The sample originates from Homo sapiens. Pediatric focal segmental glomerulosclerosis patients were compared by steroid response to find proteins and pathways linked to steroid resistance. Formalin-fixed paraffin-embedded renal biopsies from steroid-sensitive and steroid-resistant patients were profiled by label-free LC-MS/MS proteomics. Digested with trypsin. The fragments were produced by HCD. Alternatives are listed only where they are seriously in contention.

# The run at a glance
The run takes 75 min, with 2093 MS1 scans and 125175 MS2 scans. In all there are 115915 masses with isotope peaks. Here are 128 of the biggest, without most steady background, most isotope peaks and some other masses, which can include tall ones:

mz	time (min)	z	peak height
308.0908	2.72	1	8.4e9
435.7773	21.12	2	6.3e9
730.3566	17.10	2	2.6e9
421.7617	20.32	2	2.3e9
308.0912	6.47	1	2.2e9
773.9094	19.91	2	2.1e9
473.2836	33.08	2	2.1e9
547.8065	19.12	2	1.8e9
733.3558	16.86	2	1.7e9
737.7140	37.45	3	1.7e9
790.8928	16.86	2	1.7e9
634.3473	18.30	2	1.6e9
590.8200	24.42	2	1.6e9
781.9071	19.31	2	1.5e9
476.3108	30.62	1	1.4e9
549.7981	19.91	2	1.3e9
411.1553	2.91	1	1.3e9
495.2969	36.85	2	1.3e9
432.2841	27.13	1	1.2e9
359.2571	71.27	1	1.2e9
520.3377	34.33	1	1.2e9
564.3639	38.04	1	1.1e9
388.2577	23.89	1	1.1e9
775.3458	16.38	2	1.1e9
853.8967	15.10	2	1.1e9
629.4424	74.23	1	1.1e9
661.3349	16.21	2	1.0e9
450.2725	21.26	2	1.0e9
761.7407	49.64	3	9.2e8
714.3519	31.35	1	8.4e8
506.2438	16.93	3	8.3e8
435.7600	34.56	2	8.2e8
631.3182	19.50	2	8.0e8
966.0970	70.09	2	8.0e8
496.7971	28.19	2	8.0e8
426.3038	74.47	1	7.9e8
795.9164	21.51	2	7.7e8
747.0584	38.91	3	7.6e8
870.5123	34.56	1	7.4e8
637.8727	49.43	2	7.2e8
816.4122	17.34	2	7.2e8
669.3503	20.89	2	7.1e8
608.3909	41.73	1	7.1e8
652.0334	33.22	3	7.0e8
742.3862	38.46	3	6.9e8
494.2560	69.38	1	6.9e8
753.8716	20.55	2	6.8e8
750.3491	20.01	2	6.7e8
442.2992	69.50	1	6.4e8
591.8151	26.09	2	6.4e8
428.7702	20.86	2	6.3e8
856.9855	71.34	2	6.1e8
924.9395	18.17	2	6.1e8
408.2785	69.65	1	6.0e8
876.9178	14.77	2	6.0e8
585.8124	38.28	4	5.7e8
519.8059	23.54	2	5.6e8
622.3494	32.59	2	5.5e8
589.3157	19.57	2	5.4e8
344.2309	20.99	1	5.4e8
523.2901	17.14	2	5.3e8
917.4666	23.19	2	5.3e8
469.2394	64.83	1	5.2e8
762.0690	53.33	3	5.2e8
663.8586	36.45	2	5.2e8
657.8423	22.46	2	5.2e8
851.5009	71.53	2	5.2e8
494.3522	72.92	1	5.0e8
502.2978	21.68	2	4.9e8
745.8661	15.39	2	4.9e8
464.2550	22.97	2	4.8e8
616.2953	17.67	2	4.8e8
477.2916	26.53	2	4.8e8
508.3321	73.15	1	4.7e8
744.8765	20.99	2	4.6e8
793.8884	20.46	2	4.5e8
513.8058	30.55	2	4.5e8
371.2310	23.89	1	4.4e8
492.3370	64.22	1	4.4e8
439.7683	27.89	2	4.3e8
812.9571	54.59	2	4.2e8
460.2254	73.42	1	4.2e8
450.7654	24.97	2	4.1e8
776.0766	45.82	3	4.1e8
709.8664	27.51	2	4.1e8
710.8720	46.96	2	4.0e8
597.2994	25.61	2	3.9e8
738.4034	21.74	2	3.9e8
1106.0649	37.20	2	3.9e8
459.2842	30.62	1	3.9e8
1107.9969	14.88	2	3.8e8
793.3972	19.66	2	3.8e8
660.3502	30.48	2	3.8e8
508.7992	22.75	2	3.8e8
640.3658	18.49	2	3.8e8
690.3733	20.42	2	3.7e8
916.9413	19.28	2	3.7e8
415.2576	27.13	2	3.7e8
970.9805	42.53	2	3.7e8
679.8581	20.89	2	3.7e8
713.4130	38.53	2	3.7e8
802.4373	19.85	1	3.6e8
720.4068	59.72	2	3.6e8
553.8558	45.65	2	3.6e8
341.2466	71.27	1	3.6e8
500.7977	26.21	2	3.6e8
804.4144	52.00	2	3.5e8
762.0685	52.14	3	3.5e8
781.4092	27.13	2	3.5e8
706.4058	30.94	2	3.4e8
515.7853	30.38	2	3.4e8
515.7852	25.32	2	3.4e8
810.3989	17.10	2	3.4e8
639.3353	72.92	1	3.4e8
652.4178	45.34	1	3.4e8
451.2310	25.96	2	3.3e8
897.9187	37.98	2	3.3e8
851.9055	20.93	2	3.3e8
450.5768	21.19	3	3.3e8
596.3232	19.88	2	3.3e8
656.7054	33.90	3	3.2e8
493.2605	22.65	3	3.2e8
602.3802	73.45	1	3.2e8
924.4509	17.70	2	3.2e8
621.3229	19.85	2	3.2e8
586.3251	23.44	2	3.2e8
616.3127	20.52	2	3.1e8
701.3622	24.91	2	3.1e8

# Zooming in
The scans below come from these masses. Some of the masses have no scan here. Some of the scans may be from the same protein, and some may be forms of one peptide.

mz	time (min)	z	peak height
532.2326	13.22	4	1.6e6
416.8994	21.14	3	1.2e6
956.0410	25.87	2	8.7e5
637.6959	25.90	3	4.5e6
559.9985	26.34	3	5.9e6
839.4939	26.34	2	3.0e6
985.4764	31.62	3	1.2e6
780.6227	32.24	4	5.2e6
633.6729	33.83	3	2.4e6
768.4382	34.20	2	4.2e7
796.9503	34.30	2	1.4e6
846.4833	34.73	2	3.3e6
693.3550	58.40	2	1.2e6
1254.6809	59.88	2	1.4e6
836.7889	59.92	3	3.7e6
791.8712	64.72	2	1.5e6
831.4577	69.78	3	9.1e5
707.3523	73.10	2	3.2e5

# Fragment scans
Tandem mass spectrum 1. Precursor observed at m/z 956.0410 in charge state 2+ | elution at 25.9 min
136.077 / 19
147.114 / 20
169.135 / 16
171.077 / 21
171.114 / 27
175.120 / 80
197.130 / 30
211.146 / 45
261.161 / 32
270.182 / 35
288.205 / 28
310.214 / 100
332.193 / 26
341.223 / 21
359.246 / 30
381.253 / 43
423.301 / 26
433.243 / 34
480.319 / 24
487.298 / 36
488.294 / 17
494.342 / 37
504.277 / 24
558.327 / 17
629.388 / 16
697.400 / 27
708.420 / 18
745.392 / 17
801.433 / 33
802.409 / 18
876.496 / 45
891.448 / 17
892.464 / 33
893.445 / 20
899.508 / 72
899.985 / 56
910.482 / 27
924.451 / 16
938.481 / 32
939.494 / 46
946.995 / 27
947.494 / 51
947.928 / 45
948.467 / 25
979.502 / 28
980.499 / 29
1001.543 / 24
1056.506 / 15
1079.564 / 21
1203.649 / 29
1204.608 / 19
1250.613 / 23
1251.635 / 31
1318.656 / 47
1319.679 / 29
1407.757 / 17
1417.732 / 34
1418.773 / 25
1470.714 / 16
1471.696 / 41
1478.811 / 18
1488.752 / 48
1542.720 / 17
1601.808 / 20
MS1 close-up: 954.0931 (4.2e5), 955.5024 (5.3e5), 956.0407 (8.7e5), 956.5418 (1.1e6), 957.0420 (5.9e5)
Call: IPVIAVDSDK(me)NQLATANK (fair) / IPVIAVDSD(me)KNQLATANK (speculative)
Source protein: Peroxisomal bifunctional enzyme (EHHADH, Q08426)
Peak assignments for the leading candidate: 147.114 is y(1); 211.146 is b(2); 261.161 is y(2); 310.214 is b(3); 332.193 is y(3); 381.253 is int(PVIA); 423.301 is b(4); 433.243 is y(4); 480.319 is int(PVIAV); 494.342 is b(5); 504.277 is y(5); 708.420 is b(7); 801.433 is y(15)++; 892.464 is b(9)-H2O; 910.482 is b(9); 1203.649 is y(11); 1318.656 is y(12); 1407.757 is b(13); 1417.732 is y(13); 1478.811 is b(14); 1488.752 is y(14)

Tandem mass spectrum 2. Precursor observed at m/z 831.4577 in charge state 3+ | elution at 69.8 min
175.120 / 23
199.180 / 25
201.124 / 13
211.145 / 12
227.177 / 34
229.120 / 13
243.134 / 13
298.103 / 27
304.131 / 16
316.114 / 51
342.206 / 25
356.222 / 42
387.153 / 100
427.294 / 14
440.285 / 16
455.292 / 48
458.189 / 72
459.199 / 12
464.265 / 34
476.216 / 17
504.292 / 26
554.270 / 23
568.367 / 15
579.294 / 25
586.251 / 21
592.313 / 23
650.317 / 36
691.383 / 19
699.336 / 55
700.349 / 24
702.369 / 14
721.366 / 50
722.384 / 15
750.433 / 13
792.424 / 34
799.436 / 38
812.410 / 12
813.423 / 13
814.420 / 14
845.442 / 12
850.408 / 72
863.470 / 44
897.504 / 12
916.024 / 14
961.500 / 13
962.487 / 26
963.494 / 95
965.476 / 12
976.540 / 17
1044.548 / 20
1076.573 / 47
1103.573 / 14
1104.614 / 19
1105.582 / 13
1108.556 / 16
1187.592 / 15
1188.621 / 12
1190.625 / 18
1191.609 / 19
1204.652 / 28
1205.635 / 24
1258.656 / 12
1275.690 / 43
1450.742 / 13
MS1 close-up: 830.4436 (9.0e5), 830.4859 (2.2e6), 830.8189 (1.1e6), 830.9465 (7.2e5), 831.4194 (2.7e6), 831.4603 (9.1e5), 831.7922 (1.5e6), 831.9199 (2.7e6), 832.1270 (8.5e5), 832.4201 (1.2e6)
Call: LLEVIPSQYSSPTTIATVMNLSK (good)
Source protein: Peroxisomal bifunctional enzyme (EHHADH, Q08426)
Peak assignments: 199.180 is a(2); 227.177 is b(2); 342.206 is int(LEV); 356.222 is b(3); 427.294 is a(4); 455.292 is b(4); 476.216 is int(PSQY); 568.367 is b(5); 592.313 is y(5); 691.383 is y(6); 792.424 is y(7); 845.442 is y(8)-H2O; 863.470 is y(8); 976.540 is y(9); 1258.656 is y(12)-NH3; 1275.690 is y(12)

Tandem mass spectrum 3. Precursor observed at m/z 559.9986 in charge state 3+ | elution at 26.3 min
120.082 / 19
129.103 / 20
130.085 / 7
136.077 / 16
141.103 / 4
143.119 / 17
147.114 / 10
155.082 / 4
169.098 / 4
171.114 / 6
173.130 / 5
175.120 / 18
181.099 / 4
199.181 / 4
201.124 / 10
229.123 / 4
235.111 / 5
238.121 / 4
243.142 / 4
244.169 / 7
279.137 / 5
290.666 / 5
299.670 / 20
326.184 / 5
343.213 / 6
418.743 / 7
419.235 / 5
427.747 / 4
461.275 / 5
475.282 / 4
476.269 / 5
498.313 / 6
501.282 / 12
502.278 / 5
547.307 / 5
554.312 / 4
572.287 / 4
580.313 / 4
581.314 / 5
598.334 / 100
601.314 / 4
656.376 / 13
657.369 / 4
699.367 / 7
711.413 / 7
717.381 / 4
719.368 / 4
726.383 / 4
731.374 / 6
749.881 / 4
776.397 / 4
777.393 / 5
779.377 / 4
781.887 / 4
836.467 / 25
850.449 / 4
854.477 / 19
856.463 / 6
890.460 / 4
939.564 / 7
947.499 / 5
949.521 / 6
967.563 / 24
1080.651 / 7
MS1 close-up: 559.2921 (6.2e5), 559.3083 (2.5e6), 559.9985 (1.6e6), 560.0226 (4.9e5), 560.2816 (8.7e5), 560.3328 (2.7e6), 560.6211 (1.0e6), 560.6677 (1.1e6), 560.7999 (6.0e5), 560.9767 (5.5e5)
Call: K(me)GQGLTGPTLLPGTPAR (fair)
Source protein: Peroxisomal bifunctional enzyme (EHHADH, Q08426), if the peptide is right
Peak assignments: 141.103 is int(PA-CO); 143.119 is int(GL-CO); 155.082 is int(GP); 169.098 is int(PA); 171.114 is int(GL); 175.120 is y(1); 290.666 is y(6)-H2O++; 299.670 is y(6)++; 326.184 is y(3)-NH3; 343.213 is y(3); 418.743 is b(9)-H2O++; 419.235 is b(9)-NH3++; 427.747 is b(9)++; 475.282 is b(10)-H2O++; 498.313 is b(5); 501.282 is y(5); 554.312 is p-NH3+++; 581.314 is y(6)-NH3; 598.334 is y(6); 656.376 is b(7); 711.413 is y(7); 836.467 is b(9)-H2O; 854.477 is b(9); 939.564 is a(10); 967.563 is b(10); 1080.651 is b(11)

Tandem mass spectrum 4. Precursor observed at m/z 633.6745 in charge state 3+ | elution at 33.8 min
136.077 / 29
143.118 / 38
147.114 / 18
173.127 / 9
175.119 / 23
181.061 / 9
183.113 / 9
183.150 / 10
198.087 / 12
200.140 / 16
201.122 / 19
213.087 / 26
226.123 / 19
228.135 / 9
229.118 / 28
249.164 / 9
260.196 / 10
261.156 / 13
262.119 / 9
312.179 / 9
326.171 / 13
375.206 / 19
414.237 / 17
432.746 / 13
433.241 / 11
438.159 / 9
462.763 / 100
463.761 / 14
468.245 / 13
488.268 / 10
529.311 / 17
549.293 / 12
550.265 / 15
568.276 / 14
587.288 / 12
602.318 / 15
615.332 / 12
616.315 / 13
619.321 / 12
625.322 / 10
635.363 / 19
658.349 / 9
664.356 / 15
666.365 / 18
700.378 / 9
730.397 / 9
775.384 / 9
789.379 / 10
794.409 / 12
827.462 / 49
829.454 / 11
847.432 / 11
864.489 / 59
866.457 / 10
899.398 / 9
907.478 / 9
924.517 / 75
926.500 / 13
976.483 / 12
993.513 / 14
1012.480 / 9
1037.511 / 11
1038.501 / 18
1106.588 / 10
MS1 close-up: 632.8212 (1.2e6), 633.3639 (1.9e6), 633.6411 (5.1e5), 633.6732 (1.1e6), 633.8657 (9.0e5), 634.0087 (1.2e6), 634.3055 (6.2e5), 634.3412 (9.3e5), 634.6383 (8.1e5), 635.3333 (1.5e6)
Call: QNPDIPQLEPSDYLK(me)K (speculative) / QNPDIPQLEPSD(me)YLKK (speculative) / QNPDIPQLEPSDYLKK(me) (speculative)
Source protein: Peroxisomal bifunctional enzyme (EHHADH, Q08426), if the peptide is right
Peak assignments for the leading candidate: 136.077 is Y immonium; 147.114 is y(1); 326.171 is int(PDI); 375.206 is y(6)-H2O++; 432.746 is y(7)++; 438.159 is b(4)-NH3; 468.245 is int(PQLE); 488.268 is y(8)-H2O++; 550.265 is b(5)-H2O; 568.276 is b(5); 666.365 is y(11)++; 775.384 is b(7)-H2O; 864.489 is y(7); 976.483 is y(8)-NH3; 993.513 is y(8); 1106.588 is y(9)

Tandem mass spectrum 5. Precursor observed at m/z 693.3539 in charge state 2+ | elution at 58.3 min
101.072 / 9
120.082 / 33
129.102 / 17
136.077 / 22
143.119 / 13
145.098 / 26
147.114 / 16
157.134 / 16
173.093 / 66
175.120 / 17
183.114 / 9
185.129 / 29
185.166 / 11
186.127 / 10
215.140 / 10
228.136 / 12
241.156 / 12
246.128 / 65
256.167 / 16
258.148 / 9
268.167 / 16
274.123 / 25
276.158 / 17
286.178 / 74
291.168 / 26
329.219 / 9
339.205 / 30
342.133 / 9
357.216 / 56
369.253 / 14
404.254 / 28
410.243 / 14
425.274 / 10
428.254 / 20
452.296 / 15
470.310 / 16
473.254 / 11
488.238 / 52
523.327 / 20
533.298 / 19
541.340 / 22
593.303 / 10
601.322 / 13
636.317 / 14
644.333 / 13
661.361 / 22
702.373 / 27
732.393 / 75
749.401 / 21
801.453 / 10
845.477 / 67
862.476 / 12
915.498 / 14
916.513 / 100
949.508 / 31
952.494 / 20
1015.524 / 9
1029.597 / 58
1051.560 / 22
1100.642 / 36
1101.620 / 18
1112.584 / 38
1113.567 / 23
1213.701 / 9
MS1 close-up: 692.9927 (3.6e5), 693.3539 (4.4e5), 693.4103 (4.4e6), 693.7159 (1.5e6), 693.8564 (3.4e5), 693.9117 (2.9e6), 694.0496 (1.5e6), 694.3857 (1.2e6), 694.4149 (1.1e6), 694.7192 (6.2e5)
Call: C(cam)LYSLINEAFR (firm)
Source protein: Peroxisomal bifunctional enzyme (EHHADH, Q08426)
Peak assignments: 120.082 is F immonium; 136.077 is Y immonium; 175.120 is y(1); 246.128 is a(2); 274.123 is b(2); 636.317 is y(5); 732.393 is b(6)-H2O; 749.401 is y(6); 862.476 is y(7); 949.508 is y(8); 1112.584 is y(9)
Probable co-eluting peptide: TALALAIAQELGSK (2+, m/z 693.41): 147.114 is y(1); 173.093 is b(2); 286.178 is b(3); 291.168 is y(3); 357.216 is b(4); 404.254 is y(4); 533.298 is y(5); 541.340 is b(6); 845.477 is y(8); 916.513 is y(9); 1029.597 is y(10); 1100.642 is y(11)

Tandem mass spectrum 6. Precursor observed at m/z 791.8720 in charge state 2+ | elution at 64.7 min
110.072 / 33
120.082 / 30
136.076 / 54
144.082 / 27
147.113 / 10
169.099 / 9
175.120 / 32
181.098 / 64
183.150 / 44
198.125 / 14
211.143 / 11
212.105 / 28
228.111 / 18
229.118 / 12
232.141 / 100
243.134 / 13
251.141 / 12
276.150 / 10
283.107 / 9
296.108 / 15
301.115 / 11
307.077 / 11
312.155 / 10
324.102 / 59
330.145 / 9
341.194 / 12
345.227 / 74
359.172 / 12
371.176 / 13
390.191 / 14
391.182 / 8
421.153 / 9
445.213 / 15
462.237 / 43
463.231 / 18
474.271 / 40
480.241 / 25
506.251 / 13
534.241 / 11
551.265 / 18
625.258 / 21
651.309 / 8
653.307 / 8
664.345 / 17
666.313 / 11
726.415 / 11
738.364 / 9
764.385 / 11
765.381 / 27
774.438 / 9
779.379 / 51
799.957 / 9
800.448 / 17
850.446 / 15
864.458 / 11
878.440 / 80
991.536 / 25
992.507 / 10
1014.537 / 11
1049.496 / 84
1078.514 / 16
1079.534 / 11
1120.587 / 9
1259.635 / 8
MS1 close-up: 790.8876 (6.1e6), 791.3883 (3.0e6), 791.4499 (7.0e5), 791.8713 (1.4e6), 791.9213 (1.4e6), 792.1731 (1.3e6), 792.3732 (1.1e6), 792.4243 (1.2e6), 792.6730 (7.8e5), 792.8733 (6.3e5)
Call: YC(cam)PIPDVLC(triox)ELGR (good)
Source protein: Peroxisomal bifunctional enzyme (EHHADH, Q08426)
Peak assignments: 136.076 is Y immonium; 175.120 is y(1); 232.141 is y(2); 296.108 is a(2); 312.155 is int(PDV); 324.102 is b(2); 345.227 is y(3); 371.176 is int(C(cam)PI); 421.153 is b(3); 474.271 is y(4); 534.241 is b(4); 625.258 is y(5); 1049.496 is y(9); 1259.635 is y(11)

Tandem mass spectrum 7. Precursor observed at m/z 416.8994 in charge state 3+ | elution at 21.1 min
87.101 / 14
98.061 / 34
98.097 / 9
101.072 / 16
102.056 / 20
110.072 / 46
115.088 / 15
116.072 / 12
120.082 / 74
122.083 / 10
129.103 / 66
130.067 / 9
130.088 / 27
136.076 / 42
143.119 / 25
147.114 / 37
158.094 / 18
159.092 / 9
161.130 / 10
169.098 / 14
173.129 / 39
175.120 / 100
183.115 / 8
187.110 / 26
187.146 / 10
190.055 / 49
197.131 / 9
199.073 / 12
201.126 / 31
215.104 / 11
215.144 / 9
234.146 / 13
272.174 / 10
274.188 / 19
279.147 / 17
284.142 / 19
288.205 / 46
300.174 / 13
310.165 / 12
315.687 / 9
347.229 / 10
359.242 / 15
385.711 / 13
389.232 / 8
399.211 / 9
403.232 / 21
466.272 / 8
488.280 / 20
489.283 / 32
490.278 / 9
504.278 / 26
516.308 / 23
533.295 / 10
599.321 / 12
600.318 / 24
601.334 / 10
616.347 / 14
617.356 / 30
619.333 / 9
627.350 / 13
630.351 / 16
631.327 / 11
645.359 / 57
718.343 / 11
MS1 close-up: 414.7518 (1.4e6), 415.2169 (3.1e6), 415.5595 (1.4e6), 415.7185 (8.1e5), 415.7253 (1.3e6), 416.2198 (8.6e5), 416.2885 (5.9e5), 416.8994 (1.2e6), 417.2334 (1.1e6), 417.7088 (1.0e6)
Call: (fo)-IHKPDPWLSK (speculative)
Source protein: Peroxisomal bifunctional enzyme (EHHADH, Q08426), if the peptide is right
Peak assignments: 110.072 is H immonium; 129.103 is y(1)-H2O; 130.088 is y(1)-NH3; 147.114 is y(1); 159.092 is W immonium; 234.146 is y(2); 279.147 is b(2); 310.165 is b(5)++; 315.687 is y(5)++; 347.229 is y(3); 389.232 is b(3)-H2O; 619.333 is b(5)

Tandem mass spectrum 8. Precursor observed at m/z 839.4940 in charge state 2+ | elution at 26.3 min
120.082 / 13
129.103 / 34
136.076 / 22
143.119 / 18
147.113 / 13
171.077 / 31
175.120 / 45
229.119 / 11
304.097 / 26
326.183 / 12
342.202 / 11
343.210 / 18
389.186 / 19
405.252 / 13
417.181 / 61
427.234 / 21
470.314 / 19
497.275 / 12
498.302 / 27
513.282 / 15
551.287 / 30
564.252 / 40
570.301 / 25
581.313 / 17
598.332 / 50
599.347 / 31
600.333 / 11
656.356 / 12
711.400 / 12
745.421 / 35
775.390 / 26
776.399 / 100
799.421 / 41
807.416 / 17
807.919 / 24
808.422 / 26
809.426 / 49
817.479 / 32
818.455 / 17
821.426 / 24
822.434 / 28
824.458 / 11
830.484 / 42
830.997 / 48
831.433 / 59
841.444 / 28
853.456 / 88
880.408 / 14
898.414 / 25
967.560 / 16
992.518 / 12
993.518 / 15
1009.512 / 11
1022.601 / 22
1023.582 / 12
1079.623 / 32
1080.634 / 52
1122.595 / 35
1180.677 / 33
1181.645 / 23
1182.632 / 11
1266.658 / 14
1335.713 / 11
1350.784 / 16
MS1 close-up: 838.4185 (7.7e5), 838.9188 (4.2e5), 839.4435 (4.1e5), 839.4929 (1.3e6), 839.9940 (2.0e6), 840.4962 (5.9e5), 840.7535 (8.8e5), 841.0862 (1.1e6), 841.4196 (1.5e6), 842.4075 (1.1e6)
Call: K(me)GQGLTGPTLLPGTPAR (good)
Source protein: Peroxisomal bifunctional enzyme (EHHADH, Q08426)
Peak assignments: 175.120 is y(1); 326.183 is y(3)-NH3; 343.210 is y(3); 427.234 is y(4)-NH3; 498.302 is b(5); 581.313 is y(6)-NH3; 598.332 is y(6); 599.347 is b(6); 830.484 is p-H2O++; 967.560 is b(10); 1022.601 is y(10); 1079.623 is y(11); 1080.634 is b(11); 1180.677 is y(12); 1350.784 is y(14)

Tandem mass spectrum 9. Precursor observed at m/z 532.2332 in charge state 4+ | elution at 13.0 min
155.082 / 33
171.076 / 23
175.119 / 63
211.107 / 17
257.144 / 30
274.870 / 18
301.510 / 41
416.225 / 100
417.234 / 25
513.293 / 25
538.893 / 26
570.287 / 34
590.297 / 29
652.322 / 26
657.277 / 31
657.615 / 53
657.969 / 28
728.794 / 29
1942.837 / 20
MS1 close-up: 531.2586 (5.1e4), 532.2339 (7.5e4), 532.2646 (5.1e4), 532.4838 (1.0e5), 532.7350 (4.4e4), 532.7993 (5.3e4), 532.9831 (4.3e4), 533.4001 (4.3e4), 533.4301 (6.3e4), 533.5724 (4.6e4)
Call: not identified

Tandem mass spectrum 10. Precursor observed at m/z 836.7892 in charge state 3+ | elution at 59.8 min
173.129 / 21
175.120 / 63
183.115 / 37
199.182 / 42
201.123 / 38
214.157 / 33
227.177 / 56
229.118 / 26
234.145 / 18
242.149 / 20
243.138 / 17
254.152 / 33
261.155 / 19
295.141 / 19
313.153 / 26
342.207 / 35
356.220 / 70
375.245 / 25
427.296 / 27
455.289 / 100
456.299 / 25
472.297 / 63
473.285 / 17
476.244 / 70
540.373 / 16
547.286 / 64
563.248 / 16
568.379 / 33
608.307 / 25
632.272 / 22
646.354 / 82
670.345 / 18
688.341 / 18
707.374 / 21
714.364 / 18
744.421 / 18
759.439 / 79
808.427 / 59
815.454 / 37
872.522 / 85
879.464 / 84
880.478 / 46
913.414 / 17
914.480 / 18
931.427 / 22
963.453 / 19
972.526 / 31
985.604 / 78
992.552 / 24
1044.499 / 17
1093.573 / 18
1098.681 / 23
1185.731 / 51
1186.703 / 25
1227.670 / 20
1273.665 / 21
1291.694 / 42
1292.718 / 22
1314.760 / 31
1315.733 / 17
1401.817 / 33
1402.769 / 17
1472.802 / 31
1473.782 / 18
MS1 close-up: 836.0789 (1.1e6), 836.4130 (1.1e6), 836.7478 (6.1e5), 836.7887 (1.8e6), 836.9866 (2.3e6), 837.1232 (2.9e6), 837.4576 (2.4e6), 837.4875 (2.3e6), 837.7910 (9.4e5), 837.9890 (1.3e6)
Compared with scan 2, the neutral mass is about 15.99 Da heavier. The peaks in common include that scan's b(2), b(3), b(4) and b(5). Moved by the same mass: that scan's y(5) to 608.307, y(6) to 707.374, y(7) to 808.427, y(8) to 879.464, y(9) to 992.552.
Call: LLEVIPSQYSSPTTIATVM(ox)NLSK (firm)
Source protein: Peroxisomal bifunctional enzyme (EHHADH, Q08426)
Peak assignments: 199.182 is a(2); 227.177 is b(2); 234.145 is y(2); 295.141 is int(PSQ-H2O); 313.153 is int(PSQ); 356.220 is b(3); 427.296 is a(4); 455.289 is b(4); 563.248 is int(PSQYS); 568.379 is b(5); 608.307 is y(5); 646.354 is y(12)++; 707.374 is y(6); 808.427 is y(7); 815.454 is p-CH4SO+++; 879.464 is y(8); 992.552 is y(9); 1273.665 is y(12)-H2O; 1291.694 is y(12)
Probable co-eluting peptide: VTASESLLLLVASQNK (2+, m/z 836.99): 201.123 is b(2); 261.155 is y(2); 547.286 is y(5); 759.439 is y(7); 872.522 is y(8); 985.604 is y(9); 1185.731 is y(11); 1314.760 is y(12)

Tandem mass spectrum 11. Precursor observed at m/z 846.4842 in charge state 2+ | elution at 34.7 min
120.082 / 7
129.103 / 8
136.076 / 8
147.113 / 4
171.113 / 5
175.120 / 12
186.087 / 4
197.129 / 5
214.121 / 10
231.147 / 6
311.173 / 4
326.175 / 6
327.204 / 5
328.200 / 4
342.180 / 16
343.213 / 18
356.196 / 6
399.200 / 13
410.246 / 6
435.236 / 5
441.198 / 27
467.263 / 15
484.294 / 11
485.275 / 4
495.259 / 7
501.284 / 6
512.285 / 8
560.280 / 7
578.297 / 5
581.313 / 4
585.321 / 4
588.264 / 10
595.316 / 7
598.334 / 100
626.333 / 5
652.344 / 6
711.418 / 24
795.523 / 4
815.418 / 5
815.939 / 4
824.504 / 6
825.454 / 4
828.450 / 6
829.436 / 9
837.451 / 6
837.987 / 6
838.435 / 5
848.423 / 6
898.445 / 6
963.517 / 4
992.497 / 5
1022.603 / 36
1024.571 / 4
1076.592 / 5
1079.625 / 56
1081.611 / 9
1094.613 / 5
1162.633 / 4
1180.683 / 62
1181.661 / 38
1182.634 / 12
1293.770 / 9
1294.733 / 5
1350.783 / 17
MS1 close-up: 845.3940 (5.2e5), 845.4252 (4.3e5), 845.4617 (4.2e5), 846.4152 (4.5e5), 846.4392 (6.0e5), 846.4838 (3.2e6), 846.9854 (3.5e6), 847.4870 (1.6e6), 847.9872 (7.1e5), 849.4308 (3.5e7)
Relative to scan 8, the neutral mass is about 13.98 Da heavier. Recurring here: scan 8's y(1), y(3), y(6), y(10), y(11), y(12) and y(14). Shifted by that mass: that scan's b(5) to 512.285.
Call: K(fo)GQGLTGPTLLPGTPAR (fair) / (fo)-KGQGLTGPTLLPGTPAR (speculative)
Source protein: Peroxisomal bifunctional enzyme (EHHADH, Q08426)
Peak assignments for the leading candidate: 129.103 is a(1); 171.113 is int(GL); 175.120 is y(1); 186.087 is int(GQ); 214.121 is b(2); 342.180 is b(3); 343.213 is y(3); 356.196 is int(GQGL); 399.200 is b(4); 484.294 is a(5); 495.259 is b(5)-NH3; 501.284 is y(5); 512.285 is b(5); 581.313 is y(6)-NH3; 595.316 is b(6)-H2O; 598.334 is y(6); 652.344 is b(7)-H2O; 711.418 is y(7); 824.504 is y(8); 1022.603 is y(10); 1079.625 is y(11); 1180.683 is y(12); 1293.770 is y(13); 1350.783 is y(14)

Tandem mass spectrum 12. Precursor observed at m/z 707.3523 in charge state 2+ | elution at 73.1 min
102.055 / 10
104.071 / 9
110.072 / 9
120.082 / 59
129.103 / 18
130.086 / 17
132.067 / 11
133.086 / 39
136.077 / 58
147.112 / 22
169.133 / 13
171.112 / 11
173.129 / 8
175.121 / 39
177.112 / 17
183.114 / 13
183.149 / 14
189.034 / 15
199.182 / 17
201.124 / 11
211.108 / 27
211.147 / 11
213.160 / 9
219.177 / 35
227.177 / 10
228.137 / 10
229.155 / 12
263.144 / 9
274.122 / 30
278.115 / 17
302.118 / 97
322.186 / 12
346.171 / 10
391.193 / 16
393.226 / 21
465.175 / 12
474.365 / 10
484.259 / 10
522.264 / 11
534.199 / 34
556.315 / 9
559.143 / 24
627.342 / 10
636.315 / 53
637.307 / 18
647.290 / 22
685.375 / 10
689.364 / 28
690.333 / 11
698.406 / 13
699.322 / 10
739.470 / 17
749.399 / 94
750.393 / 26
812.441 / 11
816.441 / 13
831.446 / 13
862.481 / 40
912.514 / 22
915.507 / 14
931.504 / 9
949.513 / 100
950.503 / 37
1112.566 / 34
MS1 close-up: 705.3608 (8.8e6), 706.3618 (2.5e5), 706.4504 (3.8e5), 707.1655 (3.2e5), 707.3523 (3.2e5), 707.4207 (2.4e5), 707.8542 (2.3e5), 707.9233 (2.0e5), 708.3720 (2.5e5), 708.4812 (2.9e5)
Against scan 5, the neutral mass is about 28.00 Da heavier. Recurring here: that scan's y(1), y(5), y(6), y(7), y(8) and y(9). Moved by the same mass: scan 5's b(2) to 302.118.
Call: (fo)-C(cam)LYSLINEAFR (good)
Source protein: Peroxisomal bifunctional enzyme (EHHADH, Q08426)
Peak assignments: 102.055 is E immonium; 120.082 is F immonium; 136.077 is Y immonium; 173.129 is int(SL-CO); 175.121 is y(1); 183.114 is int(SL-H2O); 189.034 is b(1); 199.182 is int(LI-CO); 201.124 is int(SL); 227.177 is int(LI); 228.137 is int(IN); 274.122 is a(2); 302.118 is b(2); 322.186 is y(2); 393.226 is y(3); 465.175 is b(3); 522.264 is y(4); 534.199 is b(4)-H2O; 636.315 is y(5); 647.290 is b(5)-H2O; 749.399 is y(6); 862.481 is y(7); 931.504 is y(8)-H2O; 949.513 is y(8); 1112.566 is y(9)

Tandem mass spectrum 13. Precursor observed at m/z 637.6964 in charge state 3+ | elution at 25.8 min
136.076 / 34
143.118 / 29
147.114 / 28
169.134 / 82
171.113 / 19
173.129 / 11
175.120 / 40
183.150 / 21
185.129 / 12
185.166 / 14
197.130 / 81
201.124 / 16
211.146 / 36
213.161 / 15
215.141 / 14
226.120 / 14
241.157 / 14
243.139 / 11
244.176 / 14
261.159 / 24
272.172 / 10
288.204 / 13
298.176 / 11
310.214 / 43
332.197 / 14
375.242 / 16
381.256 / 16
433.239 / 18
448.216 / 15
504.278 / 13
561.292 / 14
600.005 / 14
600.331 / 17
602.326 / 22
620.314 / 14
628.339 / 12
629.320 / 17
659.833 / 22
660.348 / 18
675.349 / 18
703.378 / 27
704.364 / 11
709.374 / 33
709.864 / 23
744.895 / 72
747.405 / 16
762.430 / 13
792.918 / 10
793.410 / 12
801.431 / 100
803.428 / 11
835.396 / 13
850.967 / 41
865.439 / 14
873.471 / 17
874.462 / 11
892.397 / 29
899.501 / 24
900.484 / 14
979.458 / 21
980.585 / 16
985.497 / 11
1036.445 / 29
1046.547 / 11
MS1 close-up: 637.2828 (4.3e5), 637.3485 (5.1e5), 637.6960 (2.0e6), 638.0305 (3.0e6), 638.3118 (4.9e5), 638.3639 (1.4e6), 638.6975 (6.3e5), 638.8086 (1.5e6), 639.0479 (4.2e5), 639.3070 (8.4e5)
Call: IPVIAVDSDK(me)NQLATANK (tentative) / IPVIAVDSD(me)KNQLATANK (speculative)
Source protein: Peroxisomal bifunctional enzyme (EHHADH, Q08426), if the peptide is right
Peak assignments for the leading candidate: 147.114 is y(1); 183.150 is a(2); 211.146 is b(2); 261.159 is y(2); 310.214 is b(3); 332.197 is y(3); 433.239 is y(4); 504.278 is y(5); 600.331 is y(6)-NH3; 602.326 is y(11)++; 659.833 is y(12)++; 709.374 is y(13)++; 744.895 is y(14)++; 792.918 is y(15)-NH3++; 801.431 is y(15)++; 850.967 is y(16)++; 874.462 is b(17)-NH3++; 899.501 is y(17)++

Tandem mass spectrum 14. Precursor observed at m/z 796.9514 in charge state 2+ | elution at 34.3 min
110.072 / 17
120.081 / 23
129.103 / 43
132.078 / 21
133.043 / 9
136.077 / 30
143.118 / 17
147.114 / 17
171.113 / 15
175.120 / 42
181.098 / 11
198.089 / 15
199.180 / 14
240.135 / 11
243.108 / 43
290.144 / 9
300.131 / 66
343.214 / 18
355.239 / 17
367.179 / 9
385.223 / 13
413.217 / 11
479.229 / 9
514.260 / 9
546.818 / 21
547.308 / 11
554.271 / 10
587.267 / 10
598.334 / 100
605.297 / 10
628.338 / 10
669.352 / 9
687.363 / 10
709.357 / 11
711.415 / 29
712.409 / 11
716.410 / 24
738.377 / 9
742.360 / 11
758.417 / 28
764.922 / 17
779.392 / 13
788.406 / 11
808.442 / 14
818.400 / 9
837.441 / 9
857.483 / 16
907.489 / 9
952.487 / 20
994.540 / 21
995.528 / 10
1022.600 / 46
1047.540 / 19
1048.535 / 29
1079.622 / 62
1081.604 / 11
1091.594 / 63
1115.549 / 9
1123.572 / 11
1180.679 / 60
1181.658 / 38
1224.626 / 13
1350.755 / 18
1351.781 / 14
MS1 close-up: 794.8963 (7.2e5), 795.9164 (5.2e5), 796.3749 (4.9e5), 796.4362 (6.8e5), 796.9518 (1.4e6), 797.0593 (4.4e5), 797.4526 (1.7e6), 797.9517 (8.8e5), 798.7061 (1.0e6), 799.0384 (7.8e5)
Compared with scan 8, the neutral mass is about 85.09 Da lighter. Shared peaks include scan 8's y(1), y(3), y(6), y(10), y(11), y(12) and y(14). Moved by the same mass: that scan's b(5) to 413.217 (b(4) here), b(6) to 514.260 (b(5) here).
Call: (cam)-GQGLTGPTLLPGTPAR (fair)
Source protein: Peroxisomal bifunctional enzyme (EHHADH, Q08426), if the peptide is right
Peak assignments: 175.120 is y(1); 243.108 is b(2); 300.131 is b(3); 343.214 is y(3); 385.223 is a(4); 413.217 is b(4); 514.260 is b(5); 598.334 is y(6); 711.415 is y(7); 1022.600 is y(10); 1079.622 is y(11); 1180.679 is y(12); 1350.755 is y(14)

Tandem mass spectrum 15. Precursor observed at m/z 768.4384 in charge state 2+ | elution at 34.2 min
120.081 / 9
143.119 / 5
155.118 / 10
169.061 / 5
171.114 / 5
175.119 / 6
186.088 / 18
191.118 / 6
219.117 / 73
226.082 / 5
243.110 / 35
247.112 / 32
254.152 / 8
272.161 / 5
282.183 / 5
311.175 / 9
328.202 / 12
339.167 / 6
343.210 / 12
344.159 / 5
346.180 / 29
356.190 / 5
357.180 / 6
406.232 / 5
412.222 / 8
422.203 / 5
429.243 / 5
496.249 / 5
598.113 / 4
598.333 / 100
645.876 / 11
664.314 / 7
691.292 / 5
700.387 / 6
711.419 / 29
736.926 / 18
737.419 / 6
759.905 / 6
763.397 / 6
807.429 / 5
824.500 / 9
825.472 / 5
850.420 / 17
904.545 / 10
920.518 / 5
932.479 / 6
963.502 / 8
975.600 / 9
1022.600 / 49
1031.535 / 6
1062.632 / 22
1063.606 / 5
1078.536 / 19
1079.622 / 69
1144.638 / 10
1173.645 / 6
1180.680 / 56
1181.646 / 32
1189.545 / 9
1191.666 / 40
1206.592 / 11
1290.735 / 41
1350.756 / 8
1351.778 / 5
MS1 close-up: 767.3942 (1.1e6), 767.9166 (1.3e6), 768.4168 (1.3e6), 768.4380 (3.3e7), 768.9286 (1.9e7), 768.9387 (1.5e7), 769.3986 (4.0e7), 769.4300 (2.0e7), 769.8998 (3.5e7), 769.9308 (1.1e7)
Against scan 8, the neutral mass is about 142.11 Da lighter. Shared peaks include that scan's y(1), y(3), y(6), y(10), y(11), y(12) and y(14). Shifted by that mass: scan 8's b(5) to 356.190 (b(4) here).
Call: GQGLTGPTLLPGTPAR (firm)
Source protein: Peroxisomal bifunctional enzyme (EHHADH, Q08426)
Peak assignments: 143.119 is int(GL-CO); 169.061 is b(2)-NH3; 171.114 is int(GL); 175.119 is y(1); 186.088 is b(2); 226.082 is b(3)-NH3; 243.110 is b(3); 254.152 is int(GLT-H2O); 272.161 is int(GLT); 328.202 is a(4); 339.167 is b(4)-NH3; 343.210 is y(3); 356.190 is b(4); 357.180 is int(TGPT); 496.249 is b(6)-H2O; 598.333 is y(6); 711.419 is y(7); 807.429 is b(9)-H2O; 824.500 is y(8); 920.518 is b(10)-H2O; 1022.600 is y(10); 1079.622 is y(11); 1180.680 is y(12); 1350.756 is y(14)

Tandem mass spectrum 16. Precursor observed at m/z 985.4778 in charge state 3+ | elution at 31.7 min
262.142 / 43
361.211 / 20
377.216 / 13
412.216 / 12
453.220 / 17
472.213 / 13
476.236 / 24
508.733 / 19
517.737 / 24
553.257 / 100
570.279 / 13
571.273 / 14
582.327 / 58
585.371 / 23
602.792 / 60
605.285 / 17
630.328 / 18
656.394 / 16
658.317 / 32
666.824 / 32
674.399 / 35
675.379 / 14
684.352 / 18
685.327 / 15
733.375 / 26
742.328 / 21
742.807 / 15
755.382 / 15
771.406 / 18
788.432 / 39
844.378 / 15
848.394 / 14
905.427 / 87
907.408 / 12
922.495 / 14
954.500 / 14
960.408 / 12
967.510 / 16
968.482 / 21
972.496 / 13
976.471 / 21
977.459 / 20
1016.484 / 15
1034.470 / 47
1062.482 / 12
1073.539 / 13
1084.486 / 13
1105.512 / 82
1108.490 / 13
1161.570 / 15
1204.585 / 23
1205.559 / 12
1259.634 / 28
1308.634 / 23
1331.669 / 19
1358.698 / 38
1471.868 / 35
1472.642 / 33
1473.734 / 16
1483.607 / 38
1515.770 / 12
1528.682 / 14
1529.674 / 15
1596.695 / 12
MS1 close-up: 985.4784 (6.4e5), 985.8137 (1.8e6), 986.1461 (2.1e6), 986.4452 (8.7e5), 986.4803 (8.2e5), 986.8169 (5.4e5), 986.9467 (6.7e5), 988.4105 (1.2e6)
Call: KTFPTVNPSTGEVIC(triox)QVAEGDKEDVDK (good)
Source protein: Aldehyde dehydrogenase, mitochondrial (ALDH2, P05091)
Peak assignments: 262.142 is y(2); 361.211 is y(3); 377.216 is b(3); 453.220 is y(8)++; 476.236 is y(4); 508.733 is y(9)-H2O++; 517.737 is y(9)++; 553.257 is y(10)++; 571.273 is int(PSTGEV); 602.792 is y(11)++; 605.285 is y(5); 630.328 is b(12)++; 658.317 is y(12)-NH3++; 666.824 is y(12)++; 674.399 is b(6); 733.375 is y(6); 742.328 is y(13)++; 771.406 is b(7)-NH3; 788.432 is b(7); 848.394 is y(7); 905.427 is y(8); 954.500 is b(9)-H2O; 1016.484 is b(19)-H2O++; 1034.470 is y(9); 1105.512 is y(10); 1204.585 is y(11); 1259.634 is b(12); 1358.698 is b(13); 1483.607 is y(13); 1596.695 is y(14)

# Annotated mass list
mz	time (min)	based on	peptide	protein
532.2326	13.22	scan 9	unassigned	-
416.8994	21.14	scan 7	(fo)-IHKPDPWLSK (only a guess)	EHHADH, if the peptide is right
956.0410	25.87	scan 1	IPVIAVDSDK(me)NQLATANK (site uncertain)	EHHADH
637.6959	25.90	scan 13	IPVIAVDSDK(me)NQLATANK (only a guess)	EHHADH, if the peptide is right
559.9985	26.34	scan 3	K(me)GQGLTGPTLLPGTPAR (uncertain)	EHHADH, if the peptide is right
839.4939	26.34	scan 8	K(me)GQGLTGPTLLPGTPAR	EHHADH
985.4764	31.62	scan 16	KTFPTVNPSTGEVIC(triox)QVAEGDKEDVDK	ALDH2
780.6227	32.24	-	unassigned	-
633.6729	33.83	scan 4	QNPDIPQLEPSDYLK(me)K (only a guess)	EHHADH, if the peptide is right
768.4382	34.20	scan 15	GQGLTGPTLLPGTPAR	EHHADH
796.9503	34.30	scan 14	(cam)-GQGLTGPTLLPGTPAR (uncertain)	EHHADH, if the peptide is right
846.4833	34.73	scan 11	K(fo)GQGLTGPTLLPGTPAR (site uncertain)	EHHADH
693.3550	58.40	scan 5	C(cam)LYSLINEAFR	EHHADH
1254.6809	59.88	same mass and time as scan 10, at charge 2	LLEVIPSQYSSPTTIATVM(ox)NLSK	EHHADH
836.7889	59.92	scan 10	LLEVIPSQYSSPTTIATVM(ox)NLSK	EHHADH
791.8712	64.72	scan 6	YC(cam)PIPDVLC(triox)ELGR	EHHADH
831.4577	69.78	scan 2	LLEVIPSQYSSPTTIATVMNLSK	EHHADH
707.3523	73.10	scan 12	(fo)-C(cam)LYSLINEAFR	EHHADH

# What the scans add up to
- Scans 1, 2, 5, 6, 8, 10, 11, 12 and 15: 6 peptides of Peroxisomal bifunctional enzyme (EHHADH, Q08426). These scans cover residues 321-338, 442-464, 535-551, 558-570 and 623-633 of its 723 residues. Scans 3, 4, 7, 13 and 14 may belong here too.